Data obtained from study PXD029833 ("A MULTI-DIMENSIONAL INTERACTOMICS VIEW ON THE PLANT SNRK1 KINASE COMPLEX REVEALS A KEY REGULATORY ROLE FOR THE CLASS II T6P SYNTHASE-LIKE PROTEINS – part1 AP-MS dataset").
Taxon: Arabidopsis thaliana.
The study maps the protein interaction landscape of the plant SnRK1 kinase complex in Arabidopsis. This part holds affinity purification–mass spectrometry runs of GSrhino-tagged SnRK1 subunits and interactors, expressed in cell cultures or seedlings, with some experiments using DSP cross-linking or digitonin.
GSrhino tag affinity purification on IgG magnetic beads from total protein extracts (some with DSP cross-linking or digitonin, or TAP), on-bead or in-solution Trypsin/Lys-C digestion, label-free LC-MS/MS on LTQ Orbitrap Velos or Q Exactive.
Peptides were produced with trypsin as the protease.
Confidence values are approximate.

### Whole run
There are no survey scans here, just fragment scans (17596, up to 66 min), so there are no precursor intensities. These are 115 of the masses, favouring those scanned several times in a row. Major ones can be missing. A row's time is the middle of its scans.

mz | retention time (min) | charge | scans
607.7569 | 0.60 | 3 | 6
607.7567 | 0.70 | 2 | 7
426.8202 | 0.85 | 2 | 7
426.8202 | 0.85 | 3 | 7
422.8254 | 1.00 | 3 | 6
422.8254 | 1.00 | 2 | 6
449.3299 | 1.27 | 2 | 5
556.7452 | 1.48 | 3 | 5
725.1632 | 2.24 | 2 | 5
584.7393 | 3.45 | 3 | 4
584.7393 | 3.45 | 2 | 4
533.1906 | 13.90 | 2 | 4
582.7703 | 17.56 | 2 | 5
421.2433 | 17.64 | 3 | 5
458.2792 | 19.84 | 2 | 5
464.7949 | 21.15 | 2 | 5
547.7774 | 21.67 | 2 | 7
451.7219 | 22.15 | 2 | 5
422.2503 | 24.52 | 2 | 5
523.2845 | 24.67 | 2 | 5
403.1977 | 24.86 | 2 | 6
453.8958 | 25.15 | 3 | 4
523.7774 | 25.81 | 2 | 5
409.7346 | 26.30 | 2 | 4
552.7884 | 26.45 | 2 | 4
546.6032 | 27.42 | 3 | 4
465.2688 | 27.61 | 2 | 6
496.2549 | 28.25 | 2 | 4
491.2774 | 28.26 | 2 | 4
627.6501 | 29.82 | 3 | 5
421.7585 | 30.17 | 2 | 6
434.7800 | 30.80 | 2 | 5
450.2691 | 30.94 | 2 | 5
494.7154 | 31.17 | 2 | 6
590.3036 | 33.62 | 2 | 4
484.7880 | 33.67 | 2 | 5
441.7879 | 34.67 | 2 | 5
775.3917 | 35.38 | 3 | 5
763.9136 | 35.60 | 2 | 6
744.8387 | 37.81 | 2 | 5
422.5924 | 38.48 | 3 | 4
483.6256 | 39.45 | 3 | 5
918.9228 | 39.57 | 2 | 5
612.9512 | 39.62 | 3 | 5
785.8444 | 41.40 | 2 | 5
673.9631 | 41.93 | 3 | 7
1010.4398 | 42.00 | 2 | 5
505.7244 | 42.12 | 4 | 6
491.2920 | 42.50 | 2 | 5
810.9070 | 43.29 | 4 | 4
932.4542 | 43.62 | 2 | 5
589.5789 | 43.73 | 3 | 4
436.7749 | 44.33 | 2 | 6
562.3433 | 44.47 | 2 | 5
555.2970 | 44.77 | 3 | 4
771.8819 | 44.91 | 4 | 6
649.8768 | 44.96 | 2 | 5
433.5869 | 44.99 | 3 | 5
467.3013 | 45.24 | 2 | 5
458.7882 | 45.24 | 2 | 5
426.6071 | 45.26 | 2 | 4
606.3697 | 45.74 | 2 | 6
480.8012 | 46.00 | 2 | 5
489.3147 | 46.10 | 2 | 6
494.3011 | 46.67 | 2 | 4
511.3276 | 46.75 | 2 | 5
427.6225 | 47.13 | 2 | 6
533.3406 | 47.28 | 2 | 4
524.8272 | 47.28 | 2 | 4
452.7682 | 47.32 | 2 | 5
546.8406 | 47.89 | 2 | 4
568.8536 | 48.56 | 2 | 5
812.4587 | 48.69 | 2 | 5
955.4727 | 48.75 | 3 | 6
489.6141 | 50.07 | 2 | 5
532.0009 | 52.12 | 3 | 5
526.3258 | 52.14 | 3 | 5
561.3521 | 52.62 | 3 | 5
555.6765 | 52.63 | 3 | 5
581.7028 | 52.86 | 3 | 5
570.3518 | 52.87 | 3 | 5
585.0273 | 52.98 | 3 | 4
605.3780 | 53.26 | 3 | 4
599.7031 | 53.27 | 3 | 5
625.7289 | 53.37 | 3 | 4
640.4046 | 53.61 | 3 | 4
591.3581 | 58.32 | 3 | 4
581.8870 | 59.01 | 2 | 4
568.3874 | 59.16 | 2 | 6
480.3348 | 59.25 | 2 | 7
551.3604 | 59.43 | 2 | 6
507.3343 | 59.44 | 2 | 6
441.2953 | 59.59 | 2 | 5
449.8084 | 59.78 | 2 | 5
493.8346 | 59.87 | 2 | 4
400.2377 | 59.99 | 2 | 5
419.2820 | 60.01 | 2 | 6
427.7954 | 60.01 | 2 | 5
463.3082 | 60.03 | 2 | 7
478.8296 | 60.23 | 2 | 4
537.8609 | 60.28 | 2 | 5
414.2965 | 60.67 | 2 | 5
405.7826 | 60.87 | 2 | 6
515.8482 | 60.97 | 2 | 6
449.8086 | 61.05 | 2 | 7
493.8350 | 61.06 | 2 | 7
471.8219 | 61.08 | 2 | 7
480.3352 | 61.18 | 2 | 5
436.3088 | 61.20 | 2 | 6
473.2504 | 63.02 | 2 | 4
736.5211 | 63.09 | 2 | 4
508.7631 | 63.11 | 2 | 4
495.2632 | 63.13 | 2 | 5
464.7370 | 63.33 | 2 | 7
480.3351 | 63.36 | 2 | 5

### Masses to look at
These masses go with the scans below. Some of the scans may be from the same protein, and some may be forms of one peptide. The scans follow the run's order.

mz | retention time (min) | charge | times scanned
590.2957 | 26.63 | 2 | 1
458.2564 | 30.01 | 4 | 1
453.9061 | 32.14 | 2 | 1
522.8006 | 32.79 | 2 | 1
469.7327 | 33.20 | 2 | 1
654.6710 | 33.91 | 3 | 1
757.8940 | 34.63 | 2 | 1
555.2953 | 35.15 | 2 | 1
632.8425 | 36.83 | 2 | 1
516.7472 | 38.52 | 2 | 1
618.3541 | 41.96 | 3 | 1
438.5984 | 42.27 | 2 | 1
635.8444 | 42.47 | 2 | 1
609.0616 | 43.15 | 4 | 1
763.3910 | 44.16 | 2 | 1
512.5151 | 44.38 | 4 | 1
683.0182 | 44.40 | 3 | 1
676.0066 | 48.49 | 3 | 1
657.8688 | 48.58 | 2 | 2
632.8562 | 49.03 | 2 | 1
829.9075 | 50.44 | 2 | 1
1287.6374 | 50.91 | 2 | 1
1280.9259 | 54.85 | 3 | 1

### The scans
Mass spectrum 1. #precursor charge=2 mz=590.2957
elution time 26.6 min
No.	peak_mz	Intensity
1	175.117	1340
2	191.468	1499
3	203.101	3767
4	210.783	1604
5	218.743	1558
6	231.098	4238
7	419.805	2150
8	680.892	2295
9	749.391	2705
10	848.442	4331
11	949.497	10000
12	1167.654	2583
Ranking:
1. TETSSIDASIR (prob. 90%)
From: Protein Brevis radix-like 4 (BRXL4, Q8GZ92)
Identified fragments: 175.117 [y1], 848.442 [y8], 949.497 [y9], 231.098 [b2], 203.101 [a2]

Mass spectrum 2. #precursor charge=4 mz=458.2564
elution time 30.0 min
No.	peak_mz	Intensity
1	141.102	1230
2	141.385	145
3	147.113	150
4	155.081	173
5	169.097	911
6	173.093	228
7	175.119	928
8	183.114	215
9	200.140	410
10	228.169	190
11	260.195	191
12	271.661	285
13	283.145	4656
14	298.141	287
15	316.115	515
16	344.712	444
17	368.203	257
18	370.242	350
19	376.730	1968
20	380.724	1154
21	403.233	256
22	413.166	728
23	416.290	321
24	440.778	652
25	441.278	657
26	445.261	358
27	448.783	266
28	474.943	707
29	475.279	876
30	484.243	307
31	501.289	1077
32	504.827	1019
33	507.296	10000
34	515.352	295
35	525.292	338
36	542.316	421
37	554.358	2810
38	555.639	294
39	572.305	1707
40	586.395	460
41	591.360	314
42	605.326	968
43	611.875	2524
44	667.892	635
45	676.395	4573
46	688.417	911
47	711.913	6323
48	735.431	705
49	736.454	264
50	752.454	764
Ranking:
1. FYPAEDVKKPLPNRR (prob. 99%)
From: Large ribosomal subunit protein eL6y (RPL6B, Q9C9C6) (or a close relative)
Identified fragments: 175.119 [y1], 445.261 [y3], 542.316 [y4], 271.661 [y4^2], 752.454 [y6], 376.730 [y6^2], 440.778 [y7^2], 504.827 [y8^2], 554.358 [y9^2], 611.875 [y10^2], 676.395 [y11^2], 711.913 [y12^2], 474.943 [y12^3], 507.296 [y13^3], 380.724 [y13^4], 525.292 [y4-17], 735.431 [y6-17], 283.145 [a2], 141.102 [internal PA-28], 169.097 [internal PA], 298.141 [internal PAE], 316.115 [internal AED], 368.203 [internal PNR], 413.166 [internal PAED], 441.278 [y7^2+i], 475.279 [y12^3+i]

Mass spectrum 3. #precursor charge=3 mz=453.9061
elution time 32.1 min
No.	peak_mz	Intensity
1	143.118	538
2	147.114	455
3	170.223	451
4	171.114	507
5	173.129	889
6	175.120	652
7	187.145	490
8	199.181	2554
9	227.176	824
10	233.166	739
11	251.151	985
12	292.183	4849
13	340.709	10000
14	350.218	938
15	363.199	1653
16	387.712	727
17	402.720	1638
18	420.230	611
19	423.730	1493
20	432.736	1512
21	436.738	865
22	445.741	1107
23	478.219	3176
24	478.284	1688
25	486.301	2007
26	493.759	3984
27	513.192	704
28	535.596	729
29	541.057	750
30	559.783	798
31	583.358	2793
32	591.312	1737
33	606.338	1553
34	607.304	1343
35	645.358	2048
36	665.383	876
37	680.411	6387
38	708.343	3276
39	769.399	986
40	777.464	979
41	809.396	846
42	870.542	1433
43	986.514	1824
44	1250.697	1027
Ranking:
1. HLVQQYLDSTR (prob. 99%)
From: NADH dehydrogenase [ubiquinone] 1 beta subcomplex subunit 10-B (At3g18410, Q94C12)
Identified fragments: 175.120 [y1], 363.199 [y3], 478.219 [y4], 591.312 [y5], 251.151 [b2], 350.218 [b3], 478.284 [b4], 606.338 [b5], 769.399 [b6], 432.736 [b7-18^2]

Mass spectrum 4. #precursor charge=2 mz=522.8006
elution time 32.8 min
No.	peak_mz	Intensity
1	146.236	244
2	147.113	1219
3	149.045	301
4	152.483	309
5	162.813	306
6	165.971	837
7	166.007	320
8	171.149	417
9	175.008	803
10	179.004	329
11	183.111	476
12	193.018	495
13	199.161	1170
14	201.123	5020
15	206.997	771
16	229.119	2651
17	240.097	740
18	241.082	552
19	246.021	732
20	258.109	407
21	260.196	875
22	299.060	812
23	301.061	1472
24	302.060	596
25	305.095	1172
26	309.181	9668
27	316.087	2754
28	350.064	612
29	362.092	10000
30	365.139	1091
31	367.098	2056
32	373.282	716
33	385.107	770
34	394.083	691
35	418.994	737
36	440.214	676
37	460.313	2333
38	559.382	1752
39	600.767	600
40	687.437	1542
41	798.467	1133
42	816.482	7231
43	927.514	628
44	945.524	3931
Ranking:
1. VEEQVSLLK (prob. 99%)
From: hypothetical protein (AT9943_LOCUS9299, A0A7G2EFV0)
Identified fragments: 147.113 [y1], 260.196 [y2], 373.282 [y3], 460.313 [y4], 559.382 [y5], 687.437 [y6], 816.482 [y7], 945.524 [y8], 229.119 [b2], 798.467 [y7-18], 927.514 [y8-18], 201.123 [a2], 240.097 [internal EQ-18], 258.109 [internal EQ]

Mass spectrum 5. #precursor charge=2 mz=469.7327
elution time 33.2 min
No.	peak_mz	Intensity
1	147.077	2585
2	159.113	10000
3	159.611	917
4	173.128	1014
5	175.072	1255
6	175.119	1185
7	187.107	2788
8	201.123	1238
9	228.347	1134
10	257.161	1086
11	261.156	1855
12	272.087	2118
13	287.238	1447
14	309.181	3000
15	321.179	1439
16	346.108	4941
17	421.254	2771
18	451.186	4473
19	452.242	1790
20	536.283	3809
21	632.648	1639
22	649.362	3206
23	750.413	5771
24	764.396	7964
Ranking:
1. SSDLDFVR (prob. 99%)
From: Small ribosomal subunit protein uS11m (NFD3, Q8VZT8)
Identified fragments: 175.119 [y1], 421.254 [y3], 536.283 [y4], 649.362 [y5], 764.396 [y6], 175.072 [b2], 257.161 [y2-17], 272.087 [b3-18], 147.077 [a2]

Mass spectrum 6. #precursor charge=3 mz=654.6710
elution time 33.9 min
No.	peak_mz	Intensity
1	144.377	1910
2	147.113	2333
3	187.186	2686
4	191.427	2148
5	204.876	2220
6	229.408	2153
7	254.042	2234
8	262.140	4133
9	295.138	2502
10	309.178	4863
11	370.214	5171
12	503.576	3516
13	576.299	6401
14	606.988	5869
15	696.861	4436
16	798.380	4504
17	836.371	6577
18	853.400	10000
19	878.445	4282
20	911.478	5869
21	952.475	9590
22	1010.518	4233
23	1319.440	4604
Ranking:
1. SGPAEKPMIVVNYKGEDK (prob. 90%)
From: Heat shock 70 kDa protein 3 (HSP70-3, O65719)
Identified fragments: 147.113 [y1], 262.140 [y2], 576.299 [y5], 853.400 [y7], 952.475 [y8], 696.861 [y12^2], 798.380 [b8], 911.478 [b9], 1010.518 [b10], 836.371 [y7-17], 295.138 [b4-18]

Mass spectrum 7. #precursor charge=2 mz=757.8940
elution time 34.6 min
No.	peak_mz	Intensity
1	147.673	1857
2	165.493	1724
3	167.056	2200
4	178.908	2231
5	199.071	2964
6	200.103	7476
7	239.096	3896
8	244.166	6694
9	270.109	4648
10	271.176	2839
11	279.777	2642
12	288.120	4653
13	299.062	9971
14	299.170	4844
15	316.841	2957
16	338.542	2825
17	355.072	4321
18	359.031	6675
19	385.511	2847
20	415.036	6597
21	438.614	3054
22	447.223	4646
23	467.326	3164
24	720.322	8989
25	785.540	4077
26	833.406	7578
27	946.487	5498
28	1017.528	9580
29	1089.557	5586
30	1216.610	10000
Ranking:
1. GAAVQAAILSGEGNEK (prob. 90%)
From: Heat shock 70 kDa protein 3 (HSP70-3, O65719) (or a close relative)
Identified fragments: 447.223 [y4], 720.322 [y7], 833.406 [y8], 946.487 [y9], 1017.528 [y10], 1216.610 [y12], 200.103 [b3], 299.170 [b4], 271.176 [a4]

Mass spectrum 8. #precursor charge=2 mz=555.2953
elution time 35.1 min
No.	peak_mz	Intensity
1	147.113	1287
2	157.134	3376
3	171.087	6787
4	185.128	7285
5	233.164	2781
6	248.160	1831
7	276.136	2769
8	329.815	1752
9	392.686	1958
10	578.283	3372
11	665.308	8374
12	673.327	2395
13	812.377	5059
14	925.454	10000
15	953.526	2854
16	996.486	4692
Ranking:
1. LALFSSNETK (prob. 99%)
From: PP2A regulatory subunit TAP46 (TAP46, Q8LDQ4)
Identified fragments: 147.113 [y1], 248.160 [y2], 578.283 [y5], 665.308 [y6], 812.377 [y7], 925.454 [y8], 996.486 [y9], 185.128 [b2], 157.134 [a2]

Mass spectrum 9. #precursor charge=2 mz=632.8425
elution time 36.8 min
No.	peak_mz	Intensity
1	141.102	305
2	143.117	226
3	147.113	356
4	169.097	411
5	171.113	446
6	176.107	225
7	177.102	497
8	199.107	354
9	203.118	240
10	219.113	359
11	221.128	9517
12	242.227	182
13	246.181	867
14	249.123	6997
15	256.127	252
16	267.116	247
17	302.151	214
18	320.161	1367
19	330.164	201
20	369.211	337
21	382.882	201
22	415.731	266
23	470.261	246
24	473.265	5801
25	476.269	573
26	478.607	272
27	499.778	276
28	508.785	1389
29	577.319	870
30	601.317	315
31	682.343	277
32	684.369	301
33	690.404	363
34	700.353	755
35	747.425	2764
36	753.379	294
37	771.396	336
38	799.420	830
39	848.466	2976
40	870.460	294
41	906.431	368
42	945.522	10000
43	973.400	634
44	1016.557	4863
Ranking:
1. TFAPTGLTTEVK (prob. 99%)
From: Elongation factor 1-alpha 1 (A1, P0DH99)
Identified fragments: 147.113 [y1], 246.181 [y2], 476.269 [y4], 577.319 [y5], 690.404 [y6], 747.425 [y7], 848.466 [y8], 945.522 [y9], 473.265 [y9^2], 1016.557 [y10], 508.785 [y10^2], 249.123 [b2], 320.161 [b3], 415.731 [y8-18^2], 499.778 [y10-18^2], 302.151 [b3-18], 771.396 [b8-18], 221.128 [a2], 141.102 [internal AP-28], 143.117 [internal GL-28], 169.097 [internal AP], 171.113 [internal GL], 199.107 [internal PT], 219.113 [internal FA], 256.127 [internal PTG], 330.164 [internal TEV], 369.211 [internal PTGL], 470.261 [internal PTGLT]

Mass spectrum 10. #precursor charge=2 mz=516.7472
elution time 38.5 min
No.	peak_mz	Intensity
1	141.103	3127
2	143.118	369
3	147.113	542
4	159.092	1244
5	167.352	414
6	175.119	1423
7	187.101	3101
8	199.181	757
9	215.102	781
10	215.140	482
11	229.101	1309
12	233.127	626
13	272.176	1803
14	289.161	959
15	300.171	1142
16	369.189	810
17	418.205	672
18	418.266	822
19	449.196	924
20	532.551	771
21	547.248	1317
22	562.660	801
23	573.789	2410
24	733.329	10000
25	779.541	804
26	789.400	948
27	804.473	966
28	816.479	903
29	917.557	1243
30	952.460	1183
Ranking:
1. LWWEENR (prob. 99%)
From: Protein Brevis radix-like 4 (BRXL4, Q8GZ92)
Identified fragments: 175.119 [y1], 289.161 [y2], 418.205 [y3], 547.248 [y4], 733.329 [y5], 300.171 [b2], 272.176 [a2], 159.092 [Imm-W]

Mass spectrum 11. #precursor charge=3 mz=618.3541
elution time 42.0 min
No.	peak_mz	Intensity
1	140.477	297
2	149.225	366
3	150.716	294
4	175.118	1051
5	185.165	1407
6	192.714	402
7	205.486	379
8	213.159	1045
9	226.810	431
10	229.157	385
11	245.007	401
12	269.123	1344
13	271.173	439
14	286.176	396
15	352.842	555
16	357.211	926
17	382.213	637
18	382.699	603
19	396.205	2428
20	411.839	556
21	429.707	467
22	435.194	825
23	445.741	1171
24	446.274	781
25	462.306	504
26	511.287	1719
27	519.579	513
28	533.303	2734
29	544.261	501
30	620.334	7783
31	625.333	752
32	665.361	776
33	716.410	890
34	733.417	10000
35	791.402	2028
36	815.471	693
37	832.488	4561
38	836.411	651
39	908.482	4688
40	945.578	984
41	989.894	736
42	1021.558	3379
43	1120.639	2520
Ranking:
1. KVEPGNPSVLVISSSALR (prob. 99%)
From: hypothetical protein (AT9943_LOCUS9299, A0A7G2EFV0)
Identified fragments: 175.118 [y1], 446.274 [y4], 533.303 [y5], 620.334 [y6], 733.417 [y7], 832.488 [y8], 945.578 [y9], 357.211 [b3], 511.287 [b5], 625.333 [b6], 908.482 [b9], 1021.558 [b10], 1120.639 [b11], 271.173 [y2-17], 815.471 [y8-17], 791.402 [b8-18], 396.205 [b8-18^2], 445.741 [b9-18^2], 185.165 [internal VL-28], 213.159 [internal VL], 269.123 [internal PGN]

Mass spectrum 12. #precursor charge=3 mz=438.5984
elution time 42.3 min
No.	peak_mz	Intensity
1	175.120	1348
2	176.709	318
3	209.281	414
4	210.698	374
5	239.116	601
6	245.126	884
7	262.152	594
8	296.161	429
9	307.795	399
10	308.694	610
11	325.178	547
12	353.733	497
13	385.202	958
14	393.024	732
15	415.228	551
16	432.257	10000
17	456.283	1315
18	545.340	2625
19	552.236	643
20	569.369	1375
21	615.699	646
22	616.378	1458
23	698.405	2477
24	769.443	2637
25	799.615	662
Ranking:
1. KLVDIEALGLSR (prob. 99%)
From: hypothetical protein (AT9943_LOCUS9299, A0A7G2EFV0)
Identified fragments: 175.120 [y1], 262.152 [y2], 432.257 [y4], 545.340 [y5], 616.378 [y6], 308.694 [y6^2], 456.283 [b4], 569.369 [b5], 698.405 [b6], 769.443 [b7], 245.126 [y2-17], 415.228 [y4-17]

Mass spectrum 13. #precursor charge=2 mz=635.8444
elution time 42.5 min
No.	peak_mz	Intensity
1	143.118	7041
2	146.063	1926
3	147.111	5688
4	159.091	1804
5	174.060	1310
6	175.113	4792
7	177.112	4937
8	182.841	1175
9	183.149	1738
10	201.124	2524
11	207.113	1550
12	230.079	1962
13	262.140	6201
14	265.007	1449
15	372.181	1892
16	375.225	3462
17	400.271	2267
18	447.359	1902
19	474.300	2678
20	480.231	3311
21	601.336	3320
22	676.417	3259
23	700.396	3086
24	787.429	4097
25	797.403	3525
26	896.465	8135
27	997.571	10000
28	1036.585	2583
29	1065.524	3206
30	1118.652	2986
Ranking:
1. SFK(+14.02)YAWVLDK (prob. 85%)
2. none of these (prob. 15%)
From: Elongation factor 1-alpha 1 (A1, P0DH99)
Identified fragments: 147.111 [y1], 262.140 [y2], 375.225 [y3], 474.300 [y4], 1036.585 [y8], 797.403 [b6], 896.465 [b7], 207.113 [a2], 159.091 [Imm-W]

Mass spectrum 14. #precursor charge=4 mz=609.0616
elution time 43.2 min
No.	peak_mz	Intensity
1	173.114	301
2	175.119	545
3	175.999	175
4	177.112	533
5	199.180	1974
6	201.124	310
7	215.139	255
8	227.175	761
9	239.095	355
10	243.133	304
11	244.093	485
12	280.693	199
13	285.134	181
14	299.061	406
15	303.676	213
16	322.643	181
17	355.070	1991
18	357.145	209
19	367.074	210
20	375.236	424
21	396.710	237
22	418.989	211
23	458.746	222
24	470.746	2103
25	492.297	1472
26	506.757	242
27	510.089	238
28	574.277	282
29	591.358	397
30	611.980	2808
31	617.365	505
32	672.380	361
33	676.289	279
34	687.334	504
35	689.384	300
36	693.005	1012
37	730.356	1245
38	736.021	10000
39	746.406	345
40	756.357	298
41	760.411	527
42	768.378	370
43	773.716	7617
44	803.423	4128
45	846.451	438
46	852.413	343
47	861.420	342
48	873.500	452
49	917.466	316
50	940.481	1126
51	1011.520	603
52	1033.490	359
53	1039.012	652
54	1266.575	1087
Ranking:
1. ILEQDIRDQFYAHGEIESIR with an M+1 precursor (prob. 99%)
From: Zinc finger CCCH domain-containing protein 4 (At1g07360, Q9LNV5)
Identified fragments: 175.119 [y1], 375.236 [y3], 617.365 [y5], 746.406 [y6], 803.423 [y7], 940.481 [y8], 470.746 [y8^2], 1011.520 [y9], 574.277 [y14^3], 917.466 [y15^2], 611.980 [y15^3], 1039.012 [y17^2], 693.005 [y17^3], 736.021 [y18^3], 773.716 [y19^3], 227.175 [b2], 852.413 [y14-17^2], 199.180 [a2], 201.124 [internal SI], 215.139 [internal LE-28], 243.133 [internal LE], 244.093 [internal QD]

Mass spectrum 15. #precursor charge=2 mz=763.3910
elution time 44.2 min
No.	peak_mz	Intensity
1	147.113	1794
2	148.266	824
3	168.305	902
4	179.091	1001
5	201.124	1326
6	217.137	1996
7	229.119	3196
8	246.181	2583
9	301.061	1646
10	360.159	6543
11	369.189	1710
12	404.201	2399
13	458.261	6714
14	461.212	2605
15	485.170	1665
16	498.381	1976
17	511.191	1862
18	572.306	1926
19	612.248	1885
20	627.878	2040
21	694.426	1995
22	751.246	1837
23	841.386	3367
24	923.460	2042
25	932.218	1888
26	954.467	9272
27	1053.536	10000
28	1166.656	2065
Ranking:
1. LDMIVIDMHPDVK (prob. 99%)
From: hypothetical protein (AT9943_LOCUS9299, A0A7G2EFV0)
Identified fragments: 147.113 [y1], 246.181 [y2], 458.261 [y4], 841.386 [y7], 954.467 [y8], 1053.536 [y9], 229.119 [b2], 360.159 [b3], 572.306 [b5], 201.124 [a2]

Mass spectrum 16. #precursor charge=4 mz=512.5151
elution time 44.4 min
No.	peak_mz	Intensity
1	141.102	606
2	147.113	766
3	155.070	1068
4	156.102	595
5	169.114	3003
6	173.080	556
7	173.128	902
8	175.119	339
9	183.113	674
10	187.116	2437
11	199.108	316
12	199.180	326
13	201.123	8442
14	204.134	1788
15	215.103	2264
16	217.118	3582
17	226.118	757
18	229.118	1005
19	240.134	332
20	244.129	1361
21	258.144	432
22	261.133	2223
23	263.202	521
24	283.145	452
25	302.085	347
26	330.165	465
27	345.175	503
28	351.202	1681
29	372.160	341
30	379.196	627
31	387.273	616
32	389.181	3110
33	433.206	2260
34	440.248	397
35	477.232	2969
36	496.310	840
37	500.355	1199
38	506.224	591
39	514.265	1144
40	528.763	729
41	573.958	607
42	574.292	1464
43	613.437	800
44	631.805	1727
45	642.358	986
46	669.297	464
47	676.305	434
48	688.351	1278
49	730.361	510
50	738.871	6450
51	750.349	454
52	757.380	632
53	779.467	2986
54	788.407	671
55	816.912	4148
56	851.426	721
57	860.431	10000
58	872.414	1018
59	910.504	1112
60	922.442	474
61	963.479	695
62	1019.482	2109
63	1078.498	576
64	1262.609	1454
Ranking:
1. VDISGVTLDKFDDKYFGK (prob. 99%)
From: Large ribosomal subunit protein eL6y (RPL6B, Q9C9C6) (or a close relative)
Identified fragments: 147.113 [y1], 204.134 [y2], 351.202 [y3], 514.265 [y4], 642.358 [y5], 757.380 [y6], 379.196 [y6^2], 872.414 [y7], 1019.482 [y8], 574.292 [y9^2], 1262.609 [y10], 631.805 [y10^2], 688.351 [y11^2], 738.871 [y12^2], 788.407 [y13^2], 816.912 [y14^2], 860.431 [y15^2], 573.958 [y15^3], 215.103 [b2], 730.361 [y12-17^2], 851.426 [y15-18^2], 173.128 [internal IS-28], 183.113 [internal IS-18], 201.123 [internal IS], 229.118 [internal DI], 240.134 [internal ISG-18], 244.129 [internal DK], 258.144 [internal ISG], 330.165 [internal TLD], 345.175 [internal SGVT], 506.224 [internal DKFD]

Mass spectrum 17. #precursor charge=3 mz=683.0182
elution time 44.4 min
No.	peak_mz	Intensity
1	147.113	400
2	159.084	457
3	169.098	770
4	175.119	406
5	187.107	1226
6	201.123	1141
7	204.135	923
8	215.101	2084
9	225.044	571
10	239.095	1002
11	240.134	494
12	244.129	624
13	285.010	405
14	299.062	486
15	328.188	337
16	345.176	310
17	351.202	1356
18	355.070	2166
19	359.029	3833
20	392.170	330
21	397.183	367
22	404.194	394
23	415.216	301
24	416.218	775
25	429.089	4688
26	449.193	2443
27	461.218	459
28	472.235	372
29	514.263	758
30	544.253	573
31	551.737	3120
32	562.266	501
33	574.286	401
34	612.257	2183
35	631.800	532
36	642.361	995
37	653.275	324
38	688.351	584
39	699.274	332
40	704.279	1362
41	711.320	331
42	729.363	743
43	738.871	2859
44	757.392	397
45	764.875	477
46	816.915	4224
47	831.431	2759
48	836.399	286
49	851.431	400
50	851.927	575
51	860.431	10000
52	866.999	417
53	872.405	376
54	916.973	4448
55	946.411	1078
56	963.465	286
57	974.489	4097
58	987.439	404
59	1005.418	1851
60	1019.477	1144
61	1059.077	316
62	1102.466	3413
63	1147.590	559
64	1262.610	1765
Same neutral mass as scan 16, in a different charge state and at about the same time. Recurring here: scan 16's y8, y9^2, y10, y10^2, y11^2, y12^2, y14^2 and y15^2.
Ranking:
1. VDISGVTLDKFDDKYFGK (prob. 99%)
From: Large ribosomal subunit protein eL6y (RPL6B, Q9C9C6) (or a close relative)
Identified fragments: 147.113 [y1], 204.135 [y2], 351.202 [y3], 514.263 [y4], 642.361 [y5], 757.392 [y6], 872.405 [y7], 1019.477 [y8], 1147.590 [y9], 574.286 [y9^2], 1262.610 [y10], 631.800 [y10^2], 688.351 [y11^2], 738.871 [y12^2], 816.915 [y14^2], 860.431 [y15^2], 916.973 [y16^2], 974.489 [y17^2], 215.101 [b2], 328.188 [b3], 415.216 [b4], 472.235 [b5], 851.431 [y15-18^2], 851.927 [y15-17^2], 187.107 [a2], 201.123 [internal IS], 244.129 [internal DK], 345.176 [internal SGVT]

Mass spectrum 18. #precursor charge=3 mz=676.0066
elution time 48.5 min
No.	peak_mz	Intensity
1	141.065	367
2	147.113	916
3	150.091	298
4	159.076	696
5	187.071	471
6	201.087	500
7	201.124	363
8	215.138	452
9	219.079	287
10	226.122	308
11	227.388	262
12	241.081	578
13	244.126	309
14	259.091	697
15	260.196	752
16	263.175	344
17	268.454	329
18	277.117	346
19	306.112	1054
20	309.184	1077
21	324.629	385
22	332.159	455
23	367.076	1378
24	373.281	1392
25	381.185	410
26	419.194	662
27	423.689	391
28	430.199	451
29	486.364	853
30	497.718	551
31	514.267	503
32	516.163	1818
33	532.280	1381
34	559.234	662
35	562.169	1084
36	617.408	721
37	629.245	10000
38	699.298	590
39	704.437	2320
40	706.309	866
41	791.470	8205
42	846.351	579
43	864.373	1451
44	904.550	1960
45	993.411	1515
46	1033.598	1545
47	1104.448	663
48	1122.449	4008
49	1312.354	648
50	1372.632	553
Ranking:
1. GEDKEFSAEEISSMILIK (prob. 99%)
From: Heat shock 70 kDa protein 3 (HSP70-3, O65719)
Identified fragments: 147.113 [y1], 260.196 [y2], 373.281 [y3], 486.364 [y4], 617.408 [y5], 704.437 [y6], 791.470 [y7], 904.550 [y8], 1033.598 [y9], 187.071 [b2], 430.199 [b4], 559.234 [b5], 706.309 [b6], 864.373 [b8], 993.411 [b9], 1122.449 [b10], 846.351 [b8-18], 423.689 [b8-18^2], 1104.448 [b10-18], 159.076 [a2], 201.087 [internal AE], 201.124 [internal IS], 219.079 [internal SM], 241.081 [internal EE-18], 259.091 [internal EE], 277.117 [internal EF], 306.112 [internal SSM], 419.194 [internal ISSM]

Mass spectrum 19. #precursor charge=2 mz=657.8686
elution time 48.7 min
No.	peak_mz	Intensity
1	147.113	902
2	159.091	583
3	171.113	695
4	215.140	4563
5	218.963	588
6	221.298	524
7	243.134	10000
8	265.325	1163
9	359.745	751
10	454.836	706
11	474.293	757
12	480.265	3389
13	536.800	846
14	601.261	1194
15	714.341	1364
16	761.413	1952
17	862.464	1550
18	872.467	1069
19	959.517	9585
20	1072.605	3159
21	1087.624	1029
Ranking:
1. IELPTWTDIVK (prob. 99%)
From: Small ribosomal subunit protein eS19z (RPS19A, Q9SGA6)
Identified fragments: 147.113 [y1], 474.293 [y4], 761.413 [y6], 862.464 [y7], 959.517 [y8], 480.265 [y8^2], 1072.605 [y9], 536.800 [y9^2], 243.134 [b2], 215.140 [a2], 601.261 [internal PTWTD], 714.341 [internal PTWTDI], 159.091 [Imm-W]

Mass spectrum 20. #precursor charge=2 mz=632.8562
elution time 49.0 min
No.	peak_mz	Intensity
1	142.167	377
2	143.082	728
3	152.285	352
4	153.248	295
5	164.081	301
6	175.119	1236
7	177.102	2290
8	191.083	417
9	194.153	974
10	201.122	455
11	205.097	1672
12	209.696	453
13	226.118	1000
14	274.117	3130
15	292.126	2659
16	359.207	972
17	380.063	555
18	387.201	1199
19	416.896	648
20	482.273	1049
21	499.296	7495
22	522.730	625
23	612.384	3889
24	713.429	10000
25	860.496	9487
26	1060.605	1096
Ranking:
1. GFSLFTLPQVR (prob. 99%)
From: hypothetical protein (AT9943_LOCUS9299, A0A7G2EFV0)
Identified fragments: 175.119 [y1], 499.296 [y4], 612.384 [y5], 713.429 [y6], 860.496 [y7], 1060.605 [y9], 205.097 [b2], 292.126 [b3], 482.273 [y4-17], 274.117 [b3-18], 387.201 [b4-18], 177.102 [a2], 201.122 [internal SL], 226.118 [internal PQ]

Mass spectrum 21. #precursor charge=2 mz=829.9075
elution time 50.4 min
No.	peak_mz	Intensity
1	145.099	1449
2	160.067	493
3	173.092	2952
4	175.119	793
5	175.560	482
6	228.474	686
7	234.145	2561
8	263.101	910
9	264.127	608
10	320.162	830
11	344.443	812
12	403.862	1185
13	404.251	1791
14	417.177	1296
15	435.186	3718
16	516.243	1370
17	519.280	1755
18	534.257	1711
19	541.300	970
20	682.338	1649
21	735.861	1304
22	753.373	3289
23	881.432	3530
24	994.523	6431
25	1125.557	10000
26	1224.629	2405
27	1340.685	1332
Ranking:
1. TAFDVMLQAYDAVSK (prob. 99%)
From: At4g36420/C7A10_940 (C7A10.940, O23238)
Identified fragments: 234.145 [y2], 404.251 [y4], 519.280 [y5], 682.338 [y6], 753.373 [y7], 881.432 [y8], 994.523 [y9], 1125.557 [y10], 1224.629 [y11], 173.092 [b2], 320.162 [b3], 435.186 [b4], 534.257 [b5], 417.177 [b4-18], 516.243 [b5-18], 145.099 [a2], 263.101 [internal FD]

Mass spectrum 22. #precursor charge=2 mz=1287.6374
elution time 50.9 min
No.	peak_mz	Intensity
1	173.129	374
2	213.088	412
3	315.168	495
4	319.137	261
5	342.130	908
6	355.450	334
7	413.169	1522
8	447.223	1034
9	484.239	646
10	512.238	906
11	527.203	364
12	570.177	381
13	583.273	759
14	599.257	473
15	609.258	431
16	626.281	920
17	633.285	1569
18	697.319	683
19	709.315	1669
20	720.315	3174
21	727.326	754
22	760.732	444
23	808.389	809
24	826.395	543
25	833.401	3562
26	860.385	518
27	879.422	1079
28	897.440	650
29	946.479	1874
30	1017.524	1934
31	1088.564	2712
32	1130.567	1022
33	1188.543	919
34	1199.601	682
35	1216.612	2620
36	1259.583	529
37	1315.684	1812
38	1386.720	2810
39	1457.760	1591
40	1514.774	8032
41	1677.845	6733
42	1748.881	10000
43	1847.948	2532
Against scan 7, the neutral mass is about 1059.49 Da heavier. Recurring here: scan 7's y4, y7, y8, y9, y10 and y12. Moved by the same mass: that scan's b3 to 1259.583 (b13 here).
Ranking:
1. SINPDEAVAYGAAVQAAILSGEGNEK (prob. 99%)
From: Heat shock 70 kDa protein 3 (HSP70-3, O65719) (or a close relative)
Identified fragments: 447.223 [y4], 633.285 [y6], 720.315 [y7], 833.401 [y8], 946.479 [y9], 1017.524 [y10], 1088.564 [y11], 1216.612 [y12], 1315.684 [y13], 1386.720 [y14], 1457.760 [y15], 1514.774 [y16], 1677.845 [y17], 1748.881 [y18], 1847.948 [y19], 1130.567 [y23^2], 315.168 [b3], 727.326 [b7], 826.395 [b8], 897.440 [b9], 1188.543 [b12], 1259.583 [b13], 1199.601 [y12-17], 709.315 [b7-18], 808.389 [b8-18], 879.422 [b9-18], 173.129 [a2], 213.088 [internal PD], 342.130 [internal PDE], 413.169 [internal PDEA], 512.238 [internal PDEAV], 583.273 [internal PDEAVA]

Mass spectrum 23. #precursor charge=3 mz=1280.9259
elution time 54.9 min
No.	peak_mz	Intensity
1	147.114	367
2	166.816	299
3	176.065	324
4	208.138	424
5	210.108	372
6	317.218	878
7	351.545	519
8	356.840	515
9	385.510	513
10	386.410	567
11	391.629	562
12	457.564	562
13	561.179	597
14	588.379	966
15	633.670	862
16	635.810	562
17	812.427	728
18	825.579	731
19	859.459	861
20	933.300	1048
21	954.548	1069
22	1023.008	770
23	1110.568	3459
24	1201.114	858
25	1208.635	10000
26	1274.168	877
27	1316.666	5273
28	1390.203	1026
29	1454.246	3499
Ranking:
1. TDNDDDEQLYSEPVSASEQLNYFLNHLDSAIGIK (prob. 90%)
From: hypothetical protein (AT9943_LOCUS9299, A0A7G2EFV0)
Identified fragments: 147.114 [y1], 317.218 [y3], 588.379 [y6], 859.459 [y15^2], 1110.568 [y20^2], 1208.635 [y22^2], 1316.666 [y24^2], 561.179 [b5], 933.300 [b8], 1023.008 [y18-17^2]

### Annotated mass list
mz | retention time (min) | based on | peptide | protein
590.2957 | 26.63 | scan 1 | TETSSIDASIR | BRXL4
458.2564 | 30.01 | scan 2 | FYPAEDVKKPLPNRR | RPL6B (or a close relative)
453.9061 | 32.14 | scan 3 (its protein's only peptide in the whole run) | HLVQQYLDSTR | At3g18410 (rests on one peptide)
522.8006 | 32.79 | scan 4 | VEEQVSLLK | hypothetical protein (A0A7G2EFV0)
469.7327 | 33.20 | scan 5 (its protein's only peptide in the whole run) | SSDLDFVR | NFD3 (rests on one peptide)
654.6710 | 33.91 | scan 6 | SGPAEKPMIVVNYKGEDK | HSP70-3
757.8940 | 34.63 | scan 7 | GAAVQAAILSGEGNEK | HSP70-3 (or a close relative)
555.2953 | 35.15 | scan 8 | LALFSSNETK | TAP46
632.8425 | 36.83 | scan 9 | TFAPTGLTTEVK | A1
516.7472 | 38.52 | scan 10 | LWWEENR | BRXL4
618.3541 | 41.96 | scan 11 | KVEPGNPSVLVISSSALR | hypothetical protein (A0A7G2EFV0)
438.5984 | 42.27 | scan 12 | KLVDIEALGLSR | hypothetical protein (A0A7G2EFV0)
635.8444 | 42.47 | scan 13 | SFK(+14.02)YAWVLDK | A1
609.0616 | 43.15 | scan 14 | ILEQDIRDQFYAHGEIESIR with an M+1 precursor | At1g07360
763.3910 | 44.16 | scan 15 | LDMIVIDMHPDVK | hypothetical protein (A0A7G2EFV0)
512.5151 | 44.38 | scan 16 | VDISGVTLDKFDDKYFGK | RPL6B (or a close relative)
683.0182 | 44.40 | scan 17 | VDISGVTLDKFDDKYFGK | RPL6B (or a close relative)
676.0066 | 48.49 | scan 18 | GEDKEFSAEEISSMILIK | HSP70-3
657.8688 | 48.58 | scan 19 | IELPTWTDIVK | RPS19A
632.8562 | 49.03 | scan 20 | GFSLFTLPQVR | hypothetical protein (A0A7G2EFV0)
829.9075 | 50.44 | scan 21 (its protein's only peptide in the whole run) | TAFDVMLQAYDAVSK | C7A10.940 (rests on one peptide)
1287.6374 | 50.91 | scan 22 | SINPDEAVAYGAAVQAAILSGEGNEK | HSP70-3 (or a close relative)
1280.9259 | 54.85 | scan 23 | TDNDDDEQLYSEPVSASEQLNYFLNHLDSAIGIK | hypothetical protein (A0A7G2EFV0)

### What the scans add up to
- Scans 1 and 10: 2 peptides of Protein Brevis radix-like 4 (BRXL4, Q8GZ92). These scans cover residues 296-306 and 370-376 of its 384 residues.
- Scans 2, 16 and 17: 2 peptides of Large ribosomal subunit protein eL6y (RPL6B, Q9C9C6). These scans cover residues 64-78 and 146-163 of its 233 residues. Each could also come from a close relative.
- Scans 4, 11, 12, 15, 20 and 23: 6 peptides of hypothetical protein (AT9943_LOCUS9299, A0A7G2EFV0). These scans cover residues 61-94, 147-164, 191-199 and 214-249 of its 288 residues.
- Scans 6, 7, 18 and 22: 4 peptides of Heat shock 70 kDa protein 3 (HSP70-3, O65719). These scans cover residues 99-130 and 368-393 of its 649 residues. 2 of the peptides could also come from a close relative.
- Scans 9 and 13: 2 peptides of Elongation factor 1-alpha 1 (A1, P0DH99). These scans cover residues 53-62 and 267-278 of its 449 residues.